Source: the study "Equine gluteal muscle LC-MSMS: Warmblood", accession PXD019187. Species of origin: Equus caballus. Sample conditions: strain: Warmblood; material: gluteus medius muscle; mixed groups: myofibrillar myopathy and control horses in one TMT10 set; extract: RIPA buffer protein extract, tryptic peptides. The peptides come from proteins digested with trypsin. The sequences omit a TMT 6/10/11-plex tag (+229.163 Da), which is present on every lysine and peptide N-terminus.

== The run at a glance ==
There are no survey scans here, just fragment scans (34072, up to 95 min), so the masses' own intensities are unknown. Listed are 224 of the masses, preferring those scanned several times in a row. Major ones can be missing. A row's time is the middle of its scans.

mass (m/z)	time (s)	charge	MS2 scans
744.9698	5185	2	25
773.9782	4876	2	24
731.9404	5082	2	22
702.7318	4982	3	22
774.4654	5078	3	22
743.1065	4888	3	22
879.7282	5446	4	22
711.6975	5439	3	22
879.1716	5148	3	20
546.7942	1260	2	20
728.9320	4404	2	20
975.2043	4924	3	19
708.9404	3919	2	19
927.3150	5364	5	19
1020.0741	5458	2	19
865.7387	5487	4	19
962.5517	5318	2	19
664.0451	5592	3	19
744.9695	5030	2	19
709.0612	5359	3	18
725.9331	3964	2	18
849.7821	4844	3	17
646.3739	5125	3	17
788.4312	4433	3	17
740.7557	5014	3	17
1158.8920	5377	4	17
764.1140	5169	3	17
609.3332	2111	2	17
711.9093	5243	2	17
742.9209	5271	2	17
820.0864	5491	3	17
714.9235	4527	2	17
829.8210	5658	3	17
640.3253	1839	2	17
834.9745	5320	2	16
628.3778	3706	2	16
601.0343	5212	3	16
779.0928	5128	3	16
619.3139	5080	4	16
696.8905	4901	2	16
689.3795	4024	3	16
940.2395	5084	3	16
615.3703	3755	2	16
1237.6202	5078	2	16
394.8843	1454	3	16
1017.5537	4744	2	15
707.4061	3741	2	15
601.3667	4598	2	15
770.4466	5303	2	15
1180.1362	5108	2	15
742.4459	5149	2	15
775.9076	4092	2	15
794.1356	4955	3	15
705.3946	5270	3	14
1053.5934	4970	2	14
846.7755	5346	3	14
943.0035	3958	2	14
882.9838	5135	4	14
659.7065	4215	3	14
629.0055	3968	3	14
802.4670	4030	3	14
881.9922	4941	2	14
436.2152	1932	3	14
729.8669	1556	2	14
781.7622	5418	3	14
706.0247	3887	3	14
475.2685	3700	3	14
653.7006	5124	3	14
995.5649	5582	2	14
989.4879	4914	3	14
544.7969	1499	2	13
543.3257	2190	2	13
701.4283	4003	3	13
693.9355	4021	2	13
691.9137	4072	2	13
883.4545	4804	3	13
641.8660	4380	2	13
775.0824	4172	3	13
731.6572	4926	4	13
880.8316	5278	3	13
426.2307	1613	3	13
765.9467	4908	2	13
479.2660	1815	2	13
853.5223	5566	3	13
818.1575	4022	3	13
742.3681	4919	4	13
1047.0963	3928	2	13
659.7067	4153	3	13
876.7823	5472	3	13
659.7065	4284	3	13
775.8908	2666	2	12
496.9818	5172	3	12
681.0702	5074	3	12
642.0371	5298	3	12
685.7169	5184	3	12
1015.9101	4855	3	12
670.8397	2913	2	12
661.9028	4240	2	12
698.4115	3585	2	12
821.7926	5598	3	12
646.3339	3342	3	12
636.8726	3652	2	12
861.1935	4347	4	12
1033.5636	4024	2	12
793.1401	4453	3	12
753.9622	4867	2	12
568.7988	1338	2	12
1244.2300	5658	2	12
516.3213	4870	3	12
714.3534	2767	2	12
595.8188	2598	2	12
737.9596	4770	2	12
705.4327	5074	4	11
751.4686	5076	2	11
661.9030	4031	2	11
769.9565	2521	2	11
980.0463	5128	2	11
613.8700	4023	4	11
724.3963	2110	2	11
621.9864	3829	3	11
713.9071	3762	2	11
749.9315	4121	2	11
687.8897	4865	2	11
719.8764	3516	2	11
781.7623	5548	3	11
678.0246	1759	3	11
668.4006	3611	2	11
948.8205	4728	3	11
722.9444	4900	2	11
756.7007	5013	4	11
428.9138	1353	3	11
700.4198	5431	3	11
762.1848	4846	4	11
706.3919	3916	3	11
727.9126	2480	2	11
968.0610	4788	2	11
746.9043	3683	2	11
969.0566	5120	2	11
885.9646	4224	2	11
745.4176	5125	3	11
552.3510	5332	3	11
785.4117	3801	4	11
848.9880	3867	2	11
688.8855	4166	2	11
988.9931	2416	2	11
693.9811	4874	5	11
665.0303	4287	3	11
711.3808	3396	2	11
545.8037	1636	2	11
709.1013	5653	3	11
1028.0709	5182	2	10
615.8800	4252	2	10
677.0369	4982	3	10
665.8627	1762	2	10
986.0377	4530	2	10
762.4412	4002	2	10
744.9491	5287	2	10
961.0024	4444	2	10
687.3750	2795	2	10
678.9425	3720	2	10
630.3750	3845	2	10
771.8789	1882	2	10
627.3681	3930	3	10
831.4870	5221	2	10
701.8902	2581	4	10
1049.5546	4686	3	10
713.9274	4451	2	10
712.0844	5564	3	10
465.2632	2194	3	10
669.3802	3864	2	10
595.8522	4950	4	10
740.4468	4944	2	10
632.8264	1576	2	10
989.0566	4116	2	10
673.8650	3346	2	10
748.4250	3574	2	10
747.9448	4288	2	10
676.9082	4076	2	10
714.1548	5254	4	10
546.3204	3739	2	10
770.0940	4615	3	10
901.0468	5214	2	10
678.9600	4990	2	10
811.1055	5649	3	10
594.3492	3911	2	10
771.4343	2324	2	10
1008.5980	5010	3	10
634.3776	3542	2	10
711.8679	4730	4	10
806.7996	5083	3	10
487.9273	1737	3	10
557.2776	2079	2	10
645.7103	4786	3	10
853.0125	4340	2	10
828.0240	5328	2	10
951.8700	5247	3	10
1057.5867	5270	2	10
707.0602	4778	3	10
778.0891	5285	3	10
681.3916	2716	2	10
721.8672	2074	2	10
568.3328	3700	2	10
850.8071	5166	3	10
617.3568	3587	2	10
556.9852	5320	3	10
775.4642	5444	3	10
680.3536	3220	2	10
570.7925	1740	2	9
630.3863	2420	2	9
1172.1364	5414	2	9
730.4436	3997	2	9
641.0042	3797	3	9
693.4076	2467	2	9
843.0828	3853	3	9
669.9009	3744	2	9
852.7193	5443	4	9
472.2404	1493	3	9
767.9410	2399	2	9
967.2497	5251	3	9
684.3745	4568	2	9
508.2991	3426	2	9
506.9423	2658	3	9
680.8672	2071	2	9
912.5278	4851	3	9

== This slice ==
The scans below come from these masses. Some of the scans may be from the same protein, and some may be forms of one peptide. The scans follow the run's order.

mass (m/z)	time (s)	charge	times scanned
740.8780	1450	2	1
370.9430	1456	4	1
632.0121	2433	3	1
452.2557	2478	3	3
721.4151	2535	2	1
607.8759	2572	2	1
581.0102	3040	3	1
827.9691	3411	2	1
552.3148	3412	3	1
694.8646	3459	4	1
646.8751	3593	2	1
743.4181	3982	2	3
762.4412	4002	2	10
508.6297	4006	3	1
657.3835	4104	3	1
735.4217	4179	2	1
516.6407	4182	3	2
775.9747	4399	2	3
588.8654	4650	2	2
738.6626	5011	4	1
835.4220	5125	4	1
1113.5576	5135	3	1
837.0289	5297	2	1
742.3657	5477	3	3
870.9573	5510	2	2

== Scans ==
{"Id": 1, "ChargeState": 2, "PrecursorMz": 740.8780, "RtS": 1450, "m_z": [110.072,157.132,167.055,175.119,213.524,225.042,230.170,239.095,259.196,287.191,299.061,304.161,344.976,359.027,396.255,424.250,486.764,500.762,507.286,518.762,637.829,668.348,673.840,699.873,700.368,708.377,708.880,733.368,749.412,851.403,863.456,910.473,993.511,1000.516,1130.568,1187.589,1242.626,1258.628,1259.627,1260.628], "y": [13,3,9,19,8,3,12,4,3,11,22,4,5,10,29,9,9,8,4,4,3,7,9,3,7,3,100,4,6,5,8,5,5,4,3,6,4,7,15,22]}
Top hit: GHM(+15.99)LENHIER (99%)
Marked peaks: 110.072 = imm. H, 175.119 = y1, 230.170 = tag ion, 259.196 = a1, 287.191 = b1, 304.161 = y2, 396.255 = a2, 424.250 = b2, 507.286 = b3-CH4SO, 668.348 = y5, 708.880 = precursor-CH4SO^2+, 749.412 = b5-CH4SO, 863.456 = b6-CH4SO, 910.473 = y7, 993.511 = y8-CH4SO, 1000.516 = b7-CH4SO, 1130.568 = y9-CH4SO

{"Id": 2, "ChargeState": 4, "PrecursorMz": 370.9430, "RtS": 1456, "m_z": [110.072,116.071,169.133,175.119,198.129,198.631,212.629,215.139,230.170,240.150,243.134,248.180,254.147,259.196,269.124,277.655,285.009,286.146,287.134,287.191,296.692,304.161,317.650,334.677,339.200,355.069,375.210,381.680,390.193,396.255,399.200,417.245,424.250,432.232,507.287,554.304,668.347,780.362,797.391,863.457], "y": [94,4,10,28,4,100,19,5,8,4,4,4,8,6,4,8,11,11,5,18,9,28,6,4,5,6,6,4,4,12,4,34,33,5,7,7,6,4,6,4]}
Same neutral mass as scan 1, at another charge and at about the same time. Recurring here: that scan's b1, b2, y1, y2 and y5.
Top hit: GHM(+15.99)LENHIER (99%)
Marked peaks: 110.072 = imm. H, 175.119 = y1, 212.629 = b2^2+, 215.139 = internal-LE-CO, 230.170 = tag ion, 243.134 = internal-LE, 259.196 = a1, 277.655 = y4^2+, 286.146 = b3^2+, 287.134 = y2-NH3, 287.191 = b1, 304.161 = y2, 334.677 = y5^2+, 390.193 = y6-H2O^2+, 396.255 = a2, 399.200 = y6^2+, 417.245 = y3, 424.250 = b2, 507.287 = b3-CH4SO, 554.304 = y4, 668.347 = y5, 780.362 = y6-NH3, 797.391 = y6, 863.457 = b6-CH4SO

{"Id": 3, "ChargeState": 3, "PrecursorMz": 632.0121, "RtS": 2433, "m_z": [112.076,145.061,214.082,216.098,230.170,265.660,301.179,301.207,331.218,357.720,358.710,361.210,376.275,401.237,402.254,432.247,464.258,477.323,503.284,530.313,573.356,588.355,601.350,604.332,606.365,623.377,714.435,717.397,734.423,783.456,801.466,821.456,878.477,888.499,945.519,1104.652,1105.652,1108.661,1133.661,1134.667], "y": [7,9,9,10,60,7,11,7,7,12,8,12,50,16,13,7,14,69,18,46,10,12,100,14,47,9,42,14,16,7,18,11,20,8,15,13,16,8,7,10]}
Top hit: TAQALSSGAGSQETK (99%)
Marked peaks: 145.061 = internal-SG, 216.098 = internal-SQ, 230.170 = tag ion, 331.218 = b1, 358.710 = y4-H2O^2+, 376.275 = y1, 402.254 = b2, 477.323 = y2, 530.313 = b3, 573.356 = a4, 588.355 = y3-H2O, 601.350 = b4, 606.365 = y3, 714.435 = b5, 717.397 = y4-NH3, 734.423 = y4, 783.456 = b6-H2O, 801.466 = b6, 821.456 = y5, 878.477 = y6, 888.499 = b7, 945.519 = b8

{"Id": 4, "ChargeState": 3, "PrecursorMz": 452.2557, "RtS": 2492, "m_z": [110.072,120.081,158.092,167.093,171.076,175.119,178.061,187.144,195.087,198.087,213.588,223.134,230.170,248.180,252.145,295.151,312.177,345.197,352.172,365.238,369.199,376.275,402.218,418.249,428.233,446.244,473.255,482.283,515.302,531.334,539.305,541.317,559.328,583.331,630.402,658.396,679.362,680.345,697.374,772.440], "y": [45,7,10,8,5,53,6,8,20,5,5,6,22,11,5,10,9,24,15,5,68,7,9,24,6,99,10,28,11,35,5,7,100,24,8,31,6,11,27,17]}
Top hit: DTLVNTIGHR (99%)
Marked peaks: 110.072 = imm. H, 158.092 = y1-NH3, 167.093 = internal-GH-CO, 175.119 = y1, 195.087 = internal-GH, 230.170 = tag ion, 295.151 = y2-NH3, 312.177 = y2, 345.197 = b1, 352.172 = y3-NH3, 369.199 = y3, 418.249 = a2, 428.233 = b2-H2O, 446.244 = b2, 482.283 = y4, 531.334 = a3, 541.317 = b3-H2O, 559.328 = b3, 583.331 = y5, 630.402 = a4, 658.396 = b4, 679.362 = y6-H2O, 680.345 = y6-NH3, 697.374 = y6, 772.440 = b5

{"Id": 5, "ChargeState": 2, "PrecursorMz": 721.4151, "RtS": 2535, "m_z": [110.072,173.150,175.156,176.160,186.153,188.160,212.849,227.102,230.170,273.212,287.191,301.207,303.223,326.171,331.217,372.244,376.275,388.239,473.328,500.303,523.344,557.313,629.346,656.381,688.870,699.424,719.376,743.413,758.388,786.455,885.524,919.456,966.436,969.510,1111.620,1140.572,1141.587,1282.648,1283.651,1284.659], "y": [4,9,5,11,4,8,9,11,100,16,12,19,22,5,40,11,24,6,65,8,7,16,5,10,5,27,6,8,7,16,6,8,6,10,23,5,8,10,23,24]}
Top hit: TPEVSPEPK (99%)
Marked peaks: 227.102 = internal-PE, 230.170 = tag ion, 303.223 = a1, 326.171 = internal-PEV, 331.217 = b1, 376.275 = y1, 473.328 = y2, 557.313 = b3, 656.381 = b4, 699.424 = y4, 743.413 = b5, 786.455 = y5, 885.524 = y6, 969.510 = b7, 1111.620 = y8

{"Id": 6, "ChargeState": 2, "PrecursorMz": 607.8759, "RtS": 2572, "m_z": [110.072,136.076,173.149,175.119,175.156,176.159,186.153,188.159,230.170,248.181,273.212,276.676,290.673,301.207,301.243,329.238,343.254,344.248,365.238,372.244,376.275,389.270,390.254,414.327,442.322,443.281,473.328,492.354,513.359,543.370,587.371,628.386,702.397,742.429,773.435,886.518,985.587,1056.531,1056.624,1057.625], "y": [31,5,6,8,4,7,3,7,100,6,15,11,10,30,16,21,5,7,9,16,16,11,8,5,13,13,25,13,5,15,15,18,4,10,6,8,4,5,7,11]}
Top hit: VLADNPK (99%)
Marked peaks: 230.170 = tag ion, 301.243 = a1, 329.238 = b1, 376.275 = y1, 414.327 = a2, 442.322 = b2, 473.328 = y2, 513.359 = b3, 587.371 = y3, 628.386 = b4, 702.397 = y4, 742.429 = b5, 773.435 = y5, 886.518 = y6

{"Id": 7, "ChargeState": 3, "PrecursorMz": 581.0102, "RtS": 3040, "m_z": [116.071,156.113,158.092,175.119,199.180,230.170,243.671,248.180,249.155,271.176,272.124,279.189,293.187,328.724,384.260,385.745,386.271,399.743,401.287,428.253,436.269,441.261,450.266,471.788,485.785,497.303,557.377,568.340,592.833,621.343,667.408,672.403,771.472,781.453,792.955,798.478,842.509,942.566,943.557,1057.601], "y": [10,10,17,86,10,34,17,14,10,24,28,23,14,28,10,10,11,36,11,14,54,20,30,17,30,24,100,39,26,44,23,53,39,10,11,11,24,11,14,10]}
Top hit: RQAVNTAVDGVIIR (99%)
Marked peaks: 158.092 = y1-NH3, 175.119 = y1, 230.170 = tag ion, 249.155 = b2-NH3^2+, 271.176 = y2-NH3, 272.124 = internal-VDG, 279.189 = y5^2+, 293.187 = b3^2+, 384.260 = y3-NH3, 386.271 = b1, 399.743 = b5^2+, 401.287 = y3, 441.261 = b6-H2O^2+, 450.266 = b6^2+, 485.785 = b7^2+, 497.303 = b2-NH3, 557.377 = y5, 568.340 = b3-NH3, 592.833 = b9^2+, 621.343 = b10^2+, 667.408 = b4-NH3, 672.403 = y6, 771.472 = y7, 781.453 = b5-NH3, 798.478 = b5, 842.509 = y8, 943.557 = y9, 1057.601 = y10

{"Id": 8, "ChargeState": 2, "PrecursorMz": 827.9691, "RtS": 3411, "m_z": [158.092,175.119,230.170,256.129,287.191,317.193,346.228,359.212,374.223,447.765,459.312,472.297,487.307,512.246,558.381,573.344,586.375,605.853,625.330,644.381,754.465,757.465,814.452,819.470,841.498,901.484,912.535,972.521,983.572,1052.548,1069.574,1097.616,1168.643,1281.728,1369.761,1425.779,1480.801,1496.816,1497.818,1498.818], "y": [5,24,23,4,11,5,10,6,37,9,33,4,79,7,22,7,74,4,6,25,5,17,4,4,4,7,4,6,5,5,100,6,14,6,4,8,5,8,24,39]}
Top hit: GSLVPASAANLQAAR (99%)
Marked peaks: 158.092 = y1-NH3, 175.119 = y1, 230.170 = tag ion, 256.129 = internal-PAS, 287.191 = b1, 317.193 = y3, 346.228 = a2, 374.223 = b2, 459.312 = a3, 487.307 = b3, 512.246 = internal-PASAAN, 558.381 = a4, 586.375 = b4, 754.465 = b6, 814.452 = y8, 841.498 = b7, 901.484 = y9, 912.535 = b8, 972.521 = y10, 983.572 = b9, 1052.548 = y11-NH3, 1069.574 = y11, 1097.616 = b10, 1168.643 = y12, 1281.728 = y13

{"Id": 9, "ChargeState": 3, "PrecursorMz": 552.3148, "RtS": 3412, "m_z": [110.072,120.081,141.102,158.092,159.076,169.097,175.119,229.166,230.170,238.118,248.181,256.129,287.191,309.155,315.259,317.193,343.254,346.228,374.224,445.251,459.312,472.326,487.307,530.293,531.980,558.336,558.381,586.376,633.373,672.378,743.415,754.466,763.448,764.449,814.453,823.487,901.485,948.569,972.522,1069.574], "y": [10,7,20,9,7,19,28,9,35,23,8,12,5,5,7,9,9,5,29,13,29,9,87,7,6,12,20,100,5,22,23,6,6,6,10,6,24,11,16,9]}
The same neutral mass as scan 8, at another charge and at about the same time. The peaks in common include scan 8's b4, b6, y1, y3, y8, y9, y10 and y11.
Top hit: GSLVPASAANLQAAR (99%)
Marked peaks: 141.102 = internal-PA-CO, 158.092 = y1-NH3, 159.076 = internal-AS, 169.097 = internal-PA, 175.119 = y1, 230.170 = tag ion, 238.118 = internal-PAS-H2O, 256.129 = internal-PAS, 287.191 = b1, 317.193 = y3, 346.228 = a2, 374.224 = b2, 445.251 = y4, 459.312 = a3, 487.307 = b3, 558.336 = y5, 558.381 = a4, 586.376 = b4, 672.378 = y6, 743.415 = y7, 754.466 = b6, 814.453 = y8, 823.487 = b7-H2O, 901.485 = y9, 972.522 = y10, 1069.574 = y11

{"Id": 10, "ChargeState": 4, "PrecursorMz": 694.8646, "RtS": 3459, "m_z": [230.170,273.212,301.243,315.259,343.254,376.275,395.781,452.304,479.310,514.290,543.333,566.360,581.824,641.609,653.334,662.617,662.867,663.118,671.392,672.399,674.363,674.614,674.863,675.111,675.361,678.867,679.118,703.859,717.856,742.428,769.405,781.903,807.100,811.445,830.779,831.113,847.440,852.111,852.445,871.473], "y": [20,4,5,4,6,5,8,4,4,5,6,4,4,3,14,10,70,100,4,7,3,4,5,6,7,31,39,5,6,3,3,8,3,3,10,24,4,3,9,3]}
Top hit: LAEQAERYDEM(+15.99)VESM(+15.99)KK (99%)
Marked peaks: 230.170 = tag ion, 315.259 = a1, 343.254 = b1, 376.275 = y1, 514.290 = b7^2+, 543.333 = b3, 653.334 = b9^2+, 662.867 = y7-H2O^2+, 671.392 = b4, 678.867 = precursor-CH4SO^4+, 679.118 = precursor-CH4SO^4+ isotope, 717.856 = b10^2+, 742.428 = b5, 871.473 = b6

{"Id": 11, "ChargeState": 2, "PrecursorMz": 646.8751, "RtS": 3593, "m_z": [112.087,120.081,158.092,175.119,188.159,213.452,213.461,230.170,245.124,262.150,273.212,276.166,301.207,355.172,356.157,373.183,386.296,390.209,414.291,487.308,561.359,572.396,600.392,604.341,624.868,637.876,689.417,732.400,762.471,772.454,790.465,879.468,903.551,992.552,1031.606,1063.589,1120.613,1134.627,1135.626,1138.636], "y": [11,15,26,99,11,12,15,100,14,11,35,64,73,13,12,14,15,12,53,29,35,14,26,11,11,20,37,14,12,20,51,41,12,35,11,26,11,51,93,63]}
Top hit: AIFQTIQSR (99%)
Marked peaks: 112.087 = imm. R-NH3, 120.081 = imm. F, 158.092 = y1-NH3, 175.119 = y1, 230.170 = tag ion, 245.124 = y2-NH3, 262.150 = y2, 273.212 = a1, 301.207 = b1, 373.183 = y3-NH3, 386.296 = a2, 390.209 = y3, 414.291 = b2, 561.359 = b3, 604.341 = y5, 637.876 = precursor-H2O^2+, 689.417 = b4, 732.400 = y6, 762.471 = a5, 772.454 = b5-H2O, 790.465 = b5, 879.468 = y7, 903.551 = b6, 992.552 = y8, 1031.606 = b7

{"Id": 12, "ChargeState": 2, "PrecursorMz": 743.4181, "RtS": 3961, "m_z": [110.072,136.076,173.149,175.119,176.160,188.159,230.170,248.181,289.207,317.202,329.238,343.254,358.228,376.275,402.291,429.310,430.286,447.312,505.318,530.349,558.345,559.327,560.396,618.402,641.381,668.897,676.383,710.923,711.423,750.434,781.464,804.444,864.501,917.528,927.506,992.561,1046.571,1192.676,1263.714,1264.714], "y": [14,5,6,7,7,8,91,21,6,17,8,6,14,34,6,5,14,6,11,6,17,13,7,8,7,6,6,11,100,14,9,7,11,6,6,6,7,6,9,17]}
Top hit: SLQM(+15.99)YLEK (99%)
Marked peaks: 136.076 = imm. Y, 230.170 = tag ion, 289.207 = a1, 317.202 = b1, 376.275 = y1, 402.291 = a2, 430.286 = b2, 505.318 = y2, 530.349 = a3, 558.345 = b3, 618.402 = y3, 641.381 = b4-CH4SO, 711.423 = precursor-CH4SO^2+, 781.464 = y4, 804.444 = b5-CH4SO, 864.501 = y5-CH4SO, 917.528 = b6-CH4SO, 992.561 = y6-CH4SO, 1046.571 = b7-CH4SO

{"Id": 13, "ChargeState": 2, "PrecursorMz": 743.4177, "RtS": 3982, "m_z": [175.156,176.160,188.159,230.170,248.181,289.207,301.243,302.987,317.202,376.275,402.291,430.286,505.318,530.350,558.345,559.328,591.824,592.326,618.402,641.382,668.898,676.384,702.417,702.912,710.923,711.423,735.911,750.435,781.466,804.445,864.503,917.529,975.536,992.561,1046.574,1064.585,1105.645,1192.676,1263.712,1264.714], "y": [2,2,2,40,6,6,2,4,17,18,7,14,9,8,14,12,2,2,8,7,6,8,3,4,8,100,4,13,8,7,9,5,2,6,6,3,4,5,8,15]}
The same precursor as scan 12 and at about the same time. The peaks in common include scan 12's b1, b2, b3, y1, y2, y3 and y4.
Top hit: SLQM(+15.99)YLEK (99%)
Marked peaks: 230.170 = tag ion, 289.207 = a1, 317.202 = b1, 376.275 = y1, 402.291 = a2, 430.286 = b2, 505.318 = y2, 530.350 = a3, 558.345 = b3, 618.402 = y3, 641.382 = b4-CH4SO, 711.423 = precursor-CH4SO^2+, 781.466 = y4, 804.445 = b5-CH4SO, 864.503 = y5-CH4SO, 917.529 = b6-CH4SO, 992.561 = y6-CH4SO, 1046.574 = b7-CH4SO, 1105.645 = y7-CH4SO

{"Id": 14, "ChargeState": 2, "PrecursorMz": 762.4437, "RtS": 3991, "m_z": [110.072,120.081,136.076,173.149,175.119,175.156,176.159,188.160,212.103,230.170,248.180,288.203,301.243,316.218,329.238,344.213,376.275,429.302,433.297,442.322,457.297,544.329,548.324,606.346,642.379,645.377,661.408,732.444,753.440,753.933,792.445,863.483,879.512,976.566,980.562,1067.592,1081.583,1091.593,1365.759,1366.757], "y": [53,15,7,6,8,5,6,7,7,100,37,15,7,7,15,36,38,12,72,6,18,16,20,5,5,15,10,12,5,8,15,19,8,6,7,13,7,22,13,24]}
Top hit: HPITNAIDGK (85%) / something unlisted (15%)
Marked peaks: 110.072 = imm. H, 230.170 = tag ion, 376.275 = y1, 433.297 = y2, 548.324 = y3, 661.408 = y4, 732.444 = y5, 753.440 = precursor-H2O^2+, 753.933 = precursor-NH3^2+, 1091.593 = b8

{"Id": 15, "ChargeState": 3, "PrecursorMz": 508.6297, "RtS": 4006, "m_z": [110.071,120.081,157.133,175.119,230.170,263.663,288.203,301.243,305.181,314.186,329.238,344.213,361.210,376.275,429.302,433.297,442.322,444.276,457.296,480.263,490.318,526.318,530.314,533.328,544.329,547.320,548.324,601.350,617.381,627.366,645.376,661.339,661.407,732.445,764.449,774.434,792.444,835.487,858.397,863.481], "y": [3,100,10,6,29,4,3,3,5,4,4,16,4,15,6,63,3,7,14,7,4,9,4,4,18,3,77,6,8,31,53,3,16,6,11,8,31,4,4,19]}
Same neutral mass as scan 14, in a different charge state and at about the same time. Shared peaks include that scan's y1, y2, y3, y4 and y5.
Top hit: HPITNAIDGK (85%) / DTQSILFGGK (10%)
More than one peptide fits the precursor and some of the fragments.
Marked peaks (top candidate): 110.071 = imm. H, 230.170 = tag ion, 376.275 = y1, 433.297 = y2, 530.314 = y3-H2O, 548.324 = y3, 661.407 = y4, 732.445 = y5

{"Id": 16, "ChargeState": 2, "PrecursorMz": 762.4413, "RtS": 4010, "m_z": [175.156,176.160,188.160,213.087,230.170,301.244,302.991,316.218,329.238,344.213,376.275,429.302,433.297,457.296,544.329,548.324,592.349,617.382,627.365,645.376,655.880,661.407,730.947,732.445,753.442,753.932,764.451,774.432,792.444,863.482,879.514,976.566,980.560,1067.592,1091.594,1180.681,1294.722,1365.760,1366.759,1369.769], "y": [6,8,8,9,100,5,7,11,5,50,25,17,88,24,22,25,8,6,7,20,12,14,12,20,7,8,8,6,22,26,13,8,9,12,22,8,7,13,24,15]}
The same neutral mass as scan 15, at another charge and at about the same time. Recurring here: scan 15's y1, y2, y3, y4 and y5.
Top hit: HPITNAIDGK (80%) / something unlisted (20%)
Marked peaks: 230.170 = tag ion, 376.275 = y1, 433.297 = y2, 548.324 = y3, 661.407 = y4, 732.445 = y5, 753.442 = precursor-H2O^2+, 753.932 = precursor-NH3^2+, 976.566 = b7, 1091.594 = b8

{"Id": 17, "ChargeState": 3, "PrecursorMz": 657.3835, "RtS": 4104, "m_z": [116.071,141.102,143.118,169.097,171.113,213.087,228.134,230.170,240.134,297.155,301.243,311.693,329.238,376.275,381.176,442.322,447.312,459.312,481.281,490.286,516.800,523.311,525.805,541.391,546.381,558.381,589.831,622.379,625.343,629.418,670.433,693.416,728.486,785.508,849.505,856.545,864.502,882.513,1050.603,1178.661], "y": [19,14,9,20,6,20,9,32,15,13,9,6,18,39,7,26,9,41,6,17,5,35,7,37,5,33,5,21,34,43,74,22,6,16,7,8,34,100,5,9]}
Top hit: VLVEPDPAAGVAVM(+15.99)K (99%)
Marked peaks: 141.102 = internal-PA-CO, 143.118 = internal-VA-CO, 169.097 = internal-PA, 171.113 = internal-VA, 213.087 = internal-PD, 228.134 = internal-AGV, 230.170 = tag ion, 240.134 = internal-PAA, 297.155 = internal-PAAG, 301.243 = a1, 311.693 = y3^2+, 329.238 = b1, 376.275 = y1, 381.176 = internal-PDPA, 442.322 = b2, 459.312 = y2-CH4SO, 523.311 = y2, 541.391 = b3, 558.381 = y3-CH4SO, 622.379 = y3, 629.418 = y4-CH4SO, 670.433 = b4, 693.416 = y4, 728.486 = y5-CH4SO, 785.508 = y6-CH4SO, 849.505 = y6, 856.545 = y7-CH4SO, 864.502 = b6-H2O, 882.513 = b6, 1050.603 = b8, 1178.661 = b10

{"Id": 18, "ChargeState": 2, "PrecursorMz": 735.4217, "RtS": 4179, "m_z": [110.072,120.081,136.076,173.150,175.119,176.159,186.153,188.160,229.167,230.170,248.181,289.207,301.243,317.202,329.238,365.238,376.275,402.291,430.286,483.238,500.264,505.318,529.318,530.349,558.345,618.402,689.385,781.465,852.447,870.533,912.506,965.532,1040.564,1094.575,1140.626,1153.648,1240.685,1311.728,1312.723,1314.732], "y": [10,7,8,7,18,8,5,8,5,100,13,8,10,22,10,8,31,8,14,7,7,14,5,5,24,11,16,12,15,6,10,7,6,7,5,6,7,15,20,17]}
Compared with scan 13, the neutral mass is about 15.99 Da lighter. The peaks in common include that scan's b1, b2, b3, y1, y2, y3 and y4.
Top hit: SLQMYLEK (99%)
Marked peaks: 136.076 = imm. Y, 230.170 = tag ion, 289.207 = a1, 317.202 = b1, 376.275 = y1, 402.291 = a2, 430.286 = b2, 505.318 = y2, 530.349 = a3, 558.345 = b3, 618.402 = y3, 689.385 = b4, 781.465 = y4, 852.447 = b5, 912.506 = y5, 965.532 = b6, 1040.564 = y6, 1094.575 = b7, 1153.648 = y7

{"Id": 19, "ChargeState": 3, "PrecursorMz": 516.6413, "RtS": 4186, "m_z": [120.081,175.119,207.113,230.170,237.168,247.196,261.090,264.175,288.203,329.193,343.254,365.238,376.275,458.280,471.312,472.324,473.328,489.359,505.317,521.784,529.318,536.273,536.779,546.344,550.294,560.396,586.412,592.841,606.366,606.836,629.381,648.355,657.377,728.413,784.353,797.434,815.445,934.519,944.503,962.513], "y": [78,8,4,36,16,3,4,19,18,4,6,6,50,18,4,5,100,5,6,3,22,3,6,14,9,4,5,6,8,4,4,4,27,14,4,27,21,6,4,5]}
Top hit: LDAQASFLPK (99%)
Marked peaks: 120.081 = imm. F, 230.170 = tag ion, 237.168 = y2^2+, 343.254 = b1, 376.275 = y1, 458.280 = b2, 473.328 = y2, 529.318 = b3, 586.412 = y3, 629.381 = a4, 657.377 = b4, 728.413 = b5, 797.434 = b6-H2O, 815.445 = b6, 934.519 = a7, 944.503 = b7-H2O, 962.513 = b7

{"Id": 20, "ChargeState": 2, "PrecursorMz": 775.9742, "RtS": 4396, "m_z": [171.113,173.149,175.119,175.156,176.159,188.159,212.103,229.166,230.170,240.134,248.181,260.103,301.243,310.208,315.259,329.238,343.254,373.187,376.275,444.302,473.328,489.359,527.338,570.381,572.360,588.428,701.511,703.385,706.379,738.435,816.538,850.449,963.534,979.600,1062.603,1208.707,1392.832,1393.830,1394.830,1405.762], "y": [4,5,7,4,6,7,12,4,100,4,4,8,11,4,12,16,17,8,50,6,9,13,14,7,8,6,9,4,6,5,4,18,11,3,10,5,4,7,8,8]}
Top hit: LTQYDLVIK (99%)
Marked peaks: 230.170 = tag ion, 315.259 = a1, 343.254 = b1, 376.275 = y1, 444.302 = b2, 489.359 = y2, 572.360 = b3, 588.428 = y3, 701.511 = y4, 816.538 = y5, 850.449 = b5, 963.534 = b6, 979.600 = y6, 1062.603 = b7, 1208.707 = y8

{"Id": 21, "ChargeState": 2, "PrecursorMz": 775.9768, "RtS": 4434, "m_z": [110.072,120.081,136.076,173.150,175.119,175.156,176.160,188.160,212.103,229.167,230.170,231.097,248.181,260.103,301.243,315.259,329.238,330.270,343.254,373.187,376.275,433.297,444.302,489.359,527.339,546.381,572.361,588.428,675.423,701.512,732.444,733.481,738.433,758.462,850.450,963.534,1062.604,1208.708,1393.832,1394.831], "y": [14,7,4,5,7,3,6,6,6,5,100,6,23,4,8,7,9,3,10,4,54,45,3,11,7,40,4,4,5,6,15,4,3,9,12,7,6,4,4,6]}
Same precursor as scan 20. The peaks in common include that scan's b5, b6, b7, y1, y2, y3, y4 and y8.
Top hit: LTQYDLVIK (99%)
Marked peaks: 136.076 = imm. Y, 230.170 = tag ion, 315.259 = a1, 343.254 = b1, 376.275 = y1, 444.302 = b2, 489.359 = y2, 572.361 = b3, 588.428 = y3, 701.512 = y4, 850.450 = b5, 963.534 = b6, 1062.604 = b7, 1208.708 = y8

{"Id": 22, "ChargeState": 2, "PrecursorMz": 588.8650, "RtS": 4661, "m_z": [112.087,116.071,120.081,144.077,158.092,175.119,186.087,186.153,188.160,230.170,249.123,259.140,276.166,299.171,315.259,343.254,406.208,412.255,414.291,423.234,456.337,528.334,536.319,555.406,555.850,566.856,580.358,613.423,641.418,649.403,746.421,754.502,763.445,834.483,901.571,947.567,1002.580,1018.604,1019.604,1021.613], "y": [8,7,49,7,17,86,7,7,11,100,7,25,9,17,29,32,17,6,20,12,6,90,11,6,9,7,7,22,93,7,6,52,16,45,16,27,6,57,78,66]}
Top hit: LANILFTR (98%)
Marked peaks: 112.087 = imm. R-NH3, 120.081 = imm. F, 158.092 = y1-NH3, 175.119 = y1, 186.087 = internal-AN, 230.170 = tag ion, 249.123 = internal-FT, 259.140 = y2-NH3, 276.166 = y2, 299.171 = internal-ANI, 315.259 = a1, 343.254 = b1, 406.208 = y3-NH3, 412.255 = internal-ANIL, 414.291 = b2, 423.234 = y3, 528.334 = b3, 536.319 = y4, 580.358 = precursor-NH3^2+, 613.423 = a4, 641.418 = b4, 649.403 = y5, 746.421 = y6-NH3, 754.502 = b5, 763.445 = y6, 834.483 = y7, 901.571 = b6

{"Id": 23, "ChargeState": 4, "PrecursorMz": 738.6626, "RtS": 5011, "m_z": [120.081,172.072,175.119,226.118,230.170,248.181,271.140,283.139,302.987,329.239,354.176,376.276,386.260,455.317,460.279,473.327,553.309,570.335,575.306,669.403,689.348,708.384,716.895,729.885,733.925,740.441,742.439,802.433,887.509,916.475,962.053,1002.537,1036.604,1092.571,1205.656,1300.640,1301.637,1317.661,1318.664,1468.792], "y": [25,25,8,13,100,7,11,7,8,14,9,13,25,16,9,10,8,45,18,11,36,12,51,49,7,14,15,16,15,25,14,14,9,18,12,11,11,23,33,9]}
Top hit: VMDNLNLPKPQQIDFAVPANLR (99%)
Marked peaks: 120.081 = imm. F, 175.119 = y1, 230.170 = tag ion, 283.139 = internal-PAN, 329.239 = b1, 354.176 = internal-PQQ, 460.279 = b2, 553.309 = y5-NH3, 570.335 = y5, 575.306 = b3, 669.403 = y6, 689.348 = b4, 733.925 = b9-NH3^2+, 740.441 = y7, 742.439 = b9^2+, 802.433 = b5, 887.509 = y8, 916.475 = b6, 962.053 = y15^2+, 1002.537 = y9, 1468.792 = y13

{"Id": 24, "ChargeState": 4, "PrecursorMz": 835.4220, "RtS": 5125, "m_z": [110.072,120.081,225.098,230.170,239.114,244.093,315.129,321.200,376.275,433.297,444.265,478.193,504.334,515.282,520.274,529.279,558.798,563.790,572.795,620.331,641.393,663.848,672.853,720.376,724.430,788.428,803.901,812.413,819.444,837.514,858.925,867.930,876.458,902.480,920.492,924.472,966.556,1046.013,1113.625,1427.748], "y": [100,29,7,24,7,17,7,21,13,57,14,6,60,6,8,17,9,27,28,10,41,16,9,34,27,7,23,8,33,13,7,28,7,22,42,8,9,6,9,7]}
Top hit: VDEFVTHSLSFDQINEAFELM(+15.99)HAGK (99%)
Marked peaks: 110.072 = imm. H, 120.081 = imm. F, 225.098 = internal-HS, 230.170 = tag ion, 239.114 = internal-TH, 244.093 = internal-DQ, 315.129 = internal-NEA, 321.200 = y4^2+, 376.275 = y1, 433.297 = y2, 444.265 = b2, 478.193 = internal-SFDQ, 504.334 = y3, 520.274 = b7-H2O^2+, 529.279 = b7^2+, 563.790 = b8-H2O^2+, 572.795 = b8^2+, 620.331 = b9-H2O^2+, 641.393 = y4, 663.848 = b10-H2O^2+, 672.853 = b10^2+, 720.376 = b4, 724.430 = y5-CH4SO, 788.428 = y5, 803.901 = b12^2+, 819.444 = b5, 837.514 = y6-CH4SO, 858.925 = b13-H2O^2+, 867.930 = b13^2+, 902.480 = b6-H2O, 920.492 = b6, 924.472 = b14^2+, 966.556 = y7-CH4SO, 1046.013 = b16^2+, 1113.625 = y8-CH4SO, 1427.748 = y11-CH4SO

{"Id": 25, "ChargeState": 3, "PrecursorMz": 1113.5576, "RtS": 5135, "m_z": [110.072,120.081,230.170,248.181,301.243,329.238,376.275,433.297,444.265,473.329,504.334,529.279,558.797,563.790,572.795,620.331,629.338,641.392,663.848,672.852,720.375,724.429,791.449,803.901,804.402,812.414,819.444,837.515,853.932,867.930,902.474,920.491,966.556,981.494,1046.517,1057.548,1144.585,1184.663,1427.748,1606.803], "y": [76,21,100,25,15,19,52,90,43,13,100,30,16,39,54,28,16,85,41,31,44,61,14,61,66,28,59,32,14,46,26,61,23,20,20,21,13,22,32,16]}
Same neutral mass as scan 24, at another charge and at about the same time. Shared peaks include that scan's b8^2+, b10^2+, b12^2+, b13^2+, y1, y2, y3 and y4.
Top hit: VDEFVTHSLSFDQINEAFELM(+15.99)HAGK (99%)
Marked peaks: 110.072 = imm. H, 120.081 = imm. F, 230.170 = tag ion, 301.243 = a1, 329.238 = b1, 376.275 = y1, 433.297 = y2, 444.265 = b2, 504.334 = y3, 529.279 = b7^2+, 563.790 = b8-H2O^2+, 572.795 = b8^2+, 620.331 = b9-H2O^2+, 629.338 = b9^2+, 641.392 = y4, 663.848 = b10-H2O^2+, 672.852 = b10^2+, 720.375 = b4, 724.429 = y5-CH4SO, 791.449 = a5, 803.901 = b12^2+, 804.402 = b12^2+ isotope, 819.444 = b5, 837.515 = y6-CH4SO, 867.930 = b13^2+, 902.474 = b6-H2O, 920.491 = b6, 966.556 = y7-CH4SO, 981.494 = b15^2+, 1057.548 = b7, 1144.585 = b8, 1184.663 = y9-CH4SO, 1427.748 = y11-CH4SO, 1606.803 = b12

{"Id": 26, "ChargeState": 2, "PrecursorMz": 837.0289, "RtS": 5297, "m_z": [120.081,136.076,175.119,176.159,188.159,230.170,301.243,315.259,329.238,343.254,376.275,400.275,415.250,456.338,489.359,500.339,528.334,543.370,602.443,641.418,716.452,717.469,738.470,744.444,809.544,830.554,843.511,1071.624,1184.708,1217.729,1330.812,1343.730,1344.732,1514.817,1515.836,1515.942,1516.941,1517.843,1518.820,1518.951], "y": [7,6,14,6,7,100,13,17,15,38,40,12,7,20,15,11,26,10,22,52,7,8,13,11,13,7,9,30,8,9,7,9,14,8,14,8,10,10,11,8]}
Top hit: LLSGGSVLDIIK (99%)
Marked peaks: 230.170 = tag ion, 315.259 = a1, 343.254 = b1, 376.275 = y1, 456.338 = b2, 489.359 = y2, 528.334 = y8-H2O^2+, 543.370 = b3, 602.443 = y3, 716.452 = a6, 717.469 = y4, 744.444 = b6, 830.554 = y5, 843.511 = b7, 1071.624 = b9, 1184.708 = b10, 1217.729 = y10, 1330.812 = y11

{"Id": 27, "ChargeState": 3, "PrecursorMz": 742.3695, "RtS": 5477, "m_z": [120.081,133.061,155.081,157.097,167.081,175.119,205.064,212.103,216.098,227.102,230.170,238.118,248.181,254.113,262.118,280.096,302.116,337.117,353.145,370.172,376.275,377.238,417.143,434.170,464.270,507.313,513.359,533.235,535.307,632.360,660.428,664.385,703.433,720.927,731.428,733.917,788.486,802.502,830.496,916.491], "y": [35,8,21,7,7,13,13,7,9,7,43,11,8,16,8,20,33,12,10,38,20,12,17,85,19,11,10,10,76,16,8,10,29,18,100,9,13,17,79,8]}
Top hit: FSAPVVPSSFNFGGPAPGM(+15.99)N (99%)
Marked peaks: 120.081 = imm. F, 133.061 = y1, 155.081 = internal-GP, 205.064 = internal-GM(+15.99), 212.103 = internal-GGP, 216.098 = y2-CH4SO, 230.170 = tag ion, 262.118 = internal-FN, 280.096 = y2, 302.116 = internal-PGM(+15.99), 337.117 = y3, 370.172 = y4-CH4SO, 377.238 = b1, 417.143 = y4-NH3, 434.170 = y4, 464.270 = b2, 507.313 = a3, 533.235 = internal-PSSFN, 535.307 = b3, 632.360 = b4, 703.433 = a5, 731.428 = b5, 802.502 = a6, 830.496 = b6

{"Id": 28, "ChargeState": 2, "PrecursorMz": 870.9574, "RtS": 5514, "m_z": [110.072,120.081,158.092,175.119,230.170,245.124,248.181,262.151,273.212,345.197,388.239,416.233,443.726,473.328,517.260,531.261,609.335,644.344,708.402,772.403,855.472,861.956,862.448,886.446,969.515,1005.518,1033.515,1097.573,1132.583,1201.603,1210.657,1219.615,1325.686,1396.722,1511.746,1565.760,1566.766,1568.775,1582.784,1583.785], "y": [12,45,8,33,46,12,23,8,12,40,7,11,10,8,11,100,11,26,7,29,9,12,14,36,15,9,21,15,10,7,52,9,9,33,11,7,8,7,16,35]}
Top hit: DADIQNFVSFISR (99%)
Marked peaks: 120.081 = imm. F, 158.092 = y1-NH3, 175.119 = y1, 230.170 = tag ion, 245.124 = y2-NH3, 262.151 = y2, 345.197 = b1, 388.239 = a2, 416.233 = b2, 531.261 = b3, 609.335 = y5, 644.344 = b4, 708.402 = y6, 772.403 = b5, 855.472 = y7, 861.956 = precursor-H2O^2+, 862.448 = precursor-NH3^2+, 886.446 = b6, 969.515 = y8, 1005.518 = a7, 1033.515 = b7, 1097.573 = y9, 1132.583 = b8, 1201.603 = b9-H2O, 1210.657 = y10, 1219.615 = b9, 1325.686 = y11, 1396.722 = y12

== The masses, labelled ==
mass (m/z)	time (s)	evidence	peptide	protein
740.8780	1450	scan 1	GHM(+15.99)LENHIER	ITIH1
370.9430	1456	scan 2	GHM(+15.99)LENHIER	ITIH1
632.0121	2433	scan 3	TAQALSSGAGSQETK	OXSR1
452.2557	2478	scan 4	DTLVNTIGHR	ECI1
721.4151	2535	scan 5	TPEVSPEPK	PSMD1
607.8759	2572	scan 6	VLADNPK	ECI1
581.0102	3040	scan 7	RQAVNTAVDGVIIR	ITIH1
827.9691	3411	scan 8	GSLVPASAANLQAAR	ITIH1
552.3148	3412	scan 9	GSLVPASAANLQAAR	ITIH1
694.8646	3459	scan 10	LAEQAERYDEM(+15.99)VESM(+15.99)KK	YWHAE
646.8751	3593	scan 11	AIFQTIQSR	IPO7
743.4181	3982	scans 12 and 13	SLQM(+15.99)YLEK	ECI1
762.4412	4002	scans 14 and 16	HPITNAIDGK	LAMA2
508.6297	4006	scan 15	HPITNAIDGK	LAMA2
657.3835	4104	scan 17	VLVEPDPAAGVAVM(+15.99)K	ECI1
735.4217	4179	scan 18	SLQMYLEK	ECI1
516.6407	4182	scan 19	LDAQASFLPK	ITIH1
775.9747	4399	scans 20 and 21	LTQYDLVIK	ITIH1
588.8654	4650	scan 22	LANILFTR	RDH14
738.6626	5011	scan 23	VMDNLNLPKPQQIDFAVPANLR	ETHE1
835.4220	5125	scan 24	VDEFVTHSLSFDQINEAFELM(+15.99)HAGK	ADH5
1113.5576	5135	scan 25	VDEFVTHSLSFDQINEAFELM(+15.99)HAGK	ADH5
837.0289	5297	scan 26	LLSGGSVLDIIK	OXSR1
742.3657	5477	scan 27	FSAPVVPSSFNFGGPAPGM(+15.99)N	IPO7
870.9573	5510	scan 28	DADIQNFVSFISR	ECI1

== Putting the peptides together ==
- Scans 1, 2, 7, 8, 9, 19, 20 and 21: 5 peptides of Inter-alpha-trypsin inhibitor heavy chain H1 (ITIH1, A0A9L0S1S1). These scans cover residues 40-53, 171-179, 204-213, 341-355 and 554-563 of its 908 residues.
- Scans 3 and 26: 2 peptides of Serine/threonine-protein kinase OSR1 (OXSR1, F7CMY7). These scans cover residues 94-105 and 417-431 of its 529 residues.
- Scans 4, 6, 12, 13, 17, 18 and 28: 5 peptides of Enoyl-CoA delta isomerase 1, mitochondrial (ECI1, A0A9L0T0L9). These scans cover residues 231-245, 349-355, 375-384, 455-467 and 473-480 of its 486 residues.
- Scans 11 and 27: 2 peptides of Importin 7 (IPO7, A0A9L0S147). These scans cover residues 976-984 and 1031-1050 of its 1050 residues.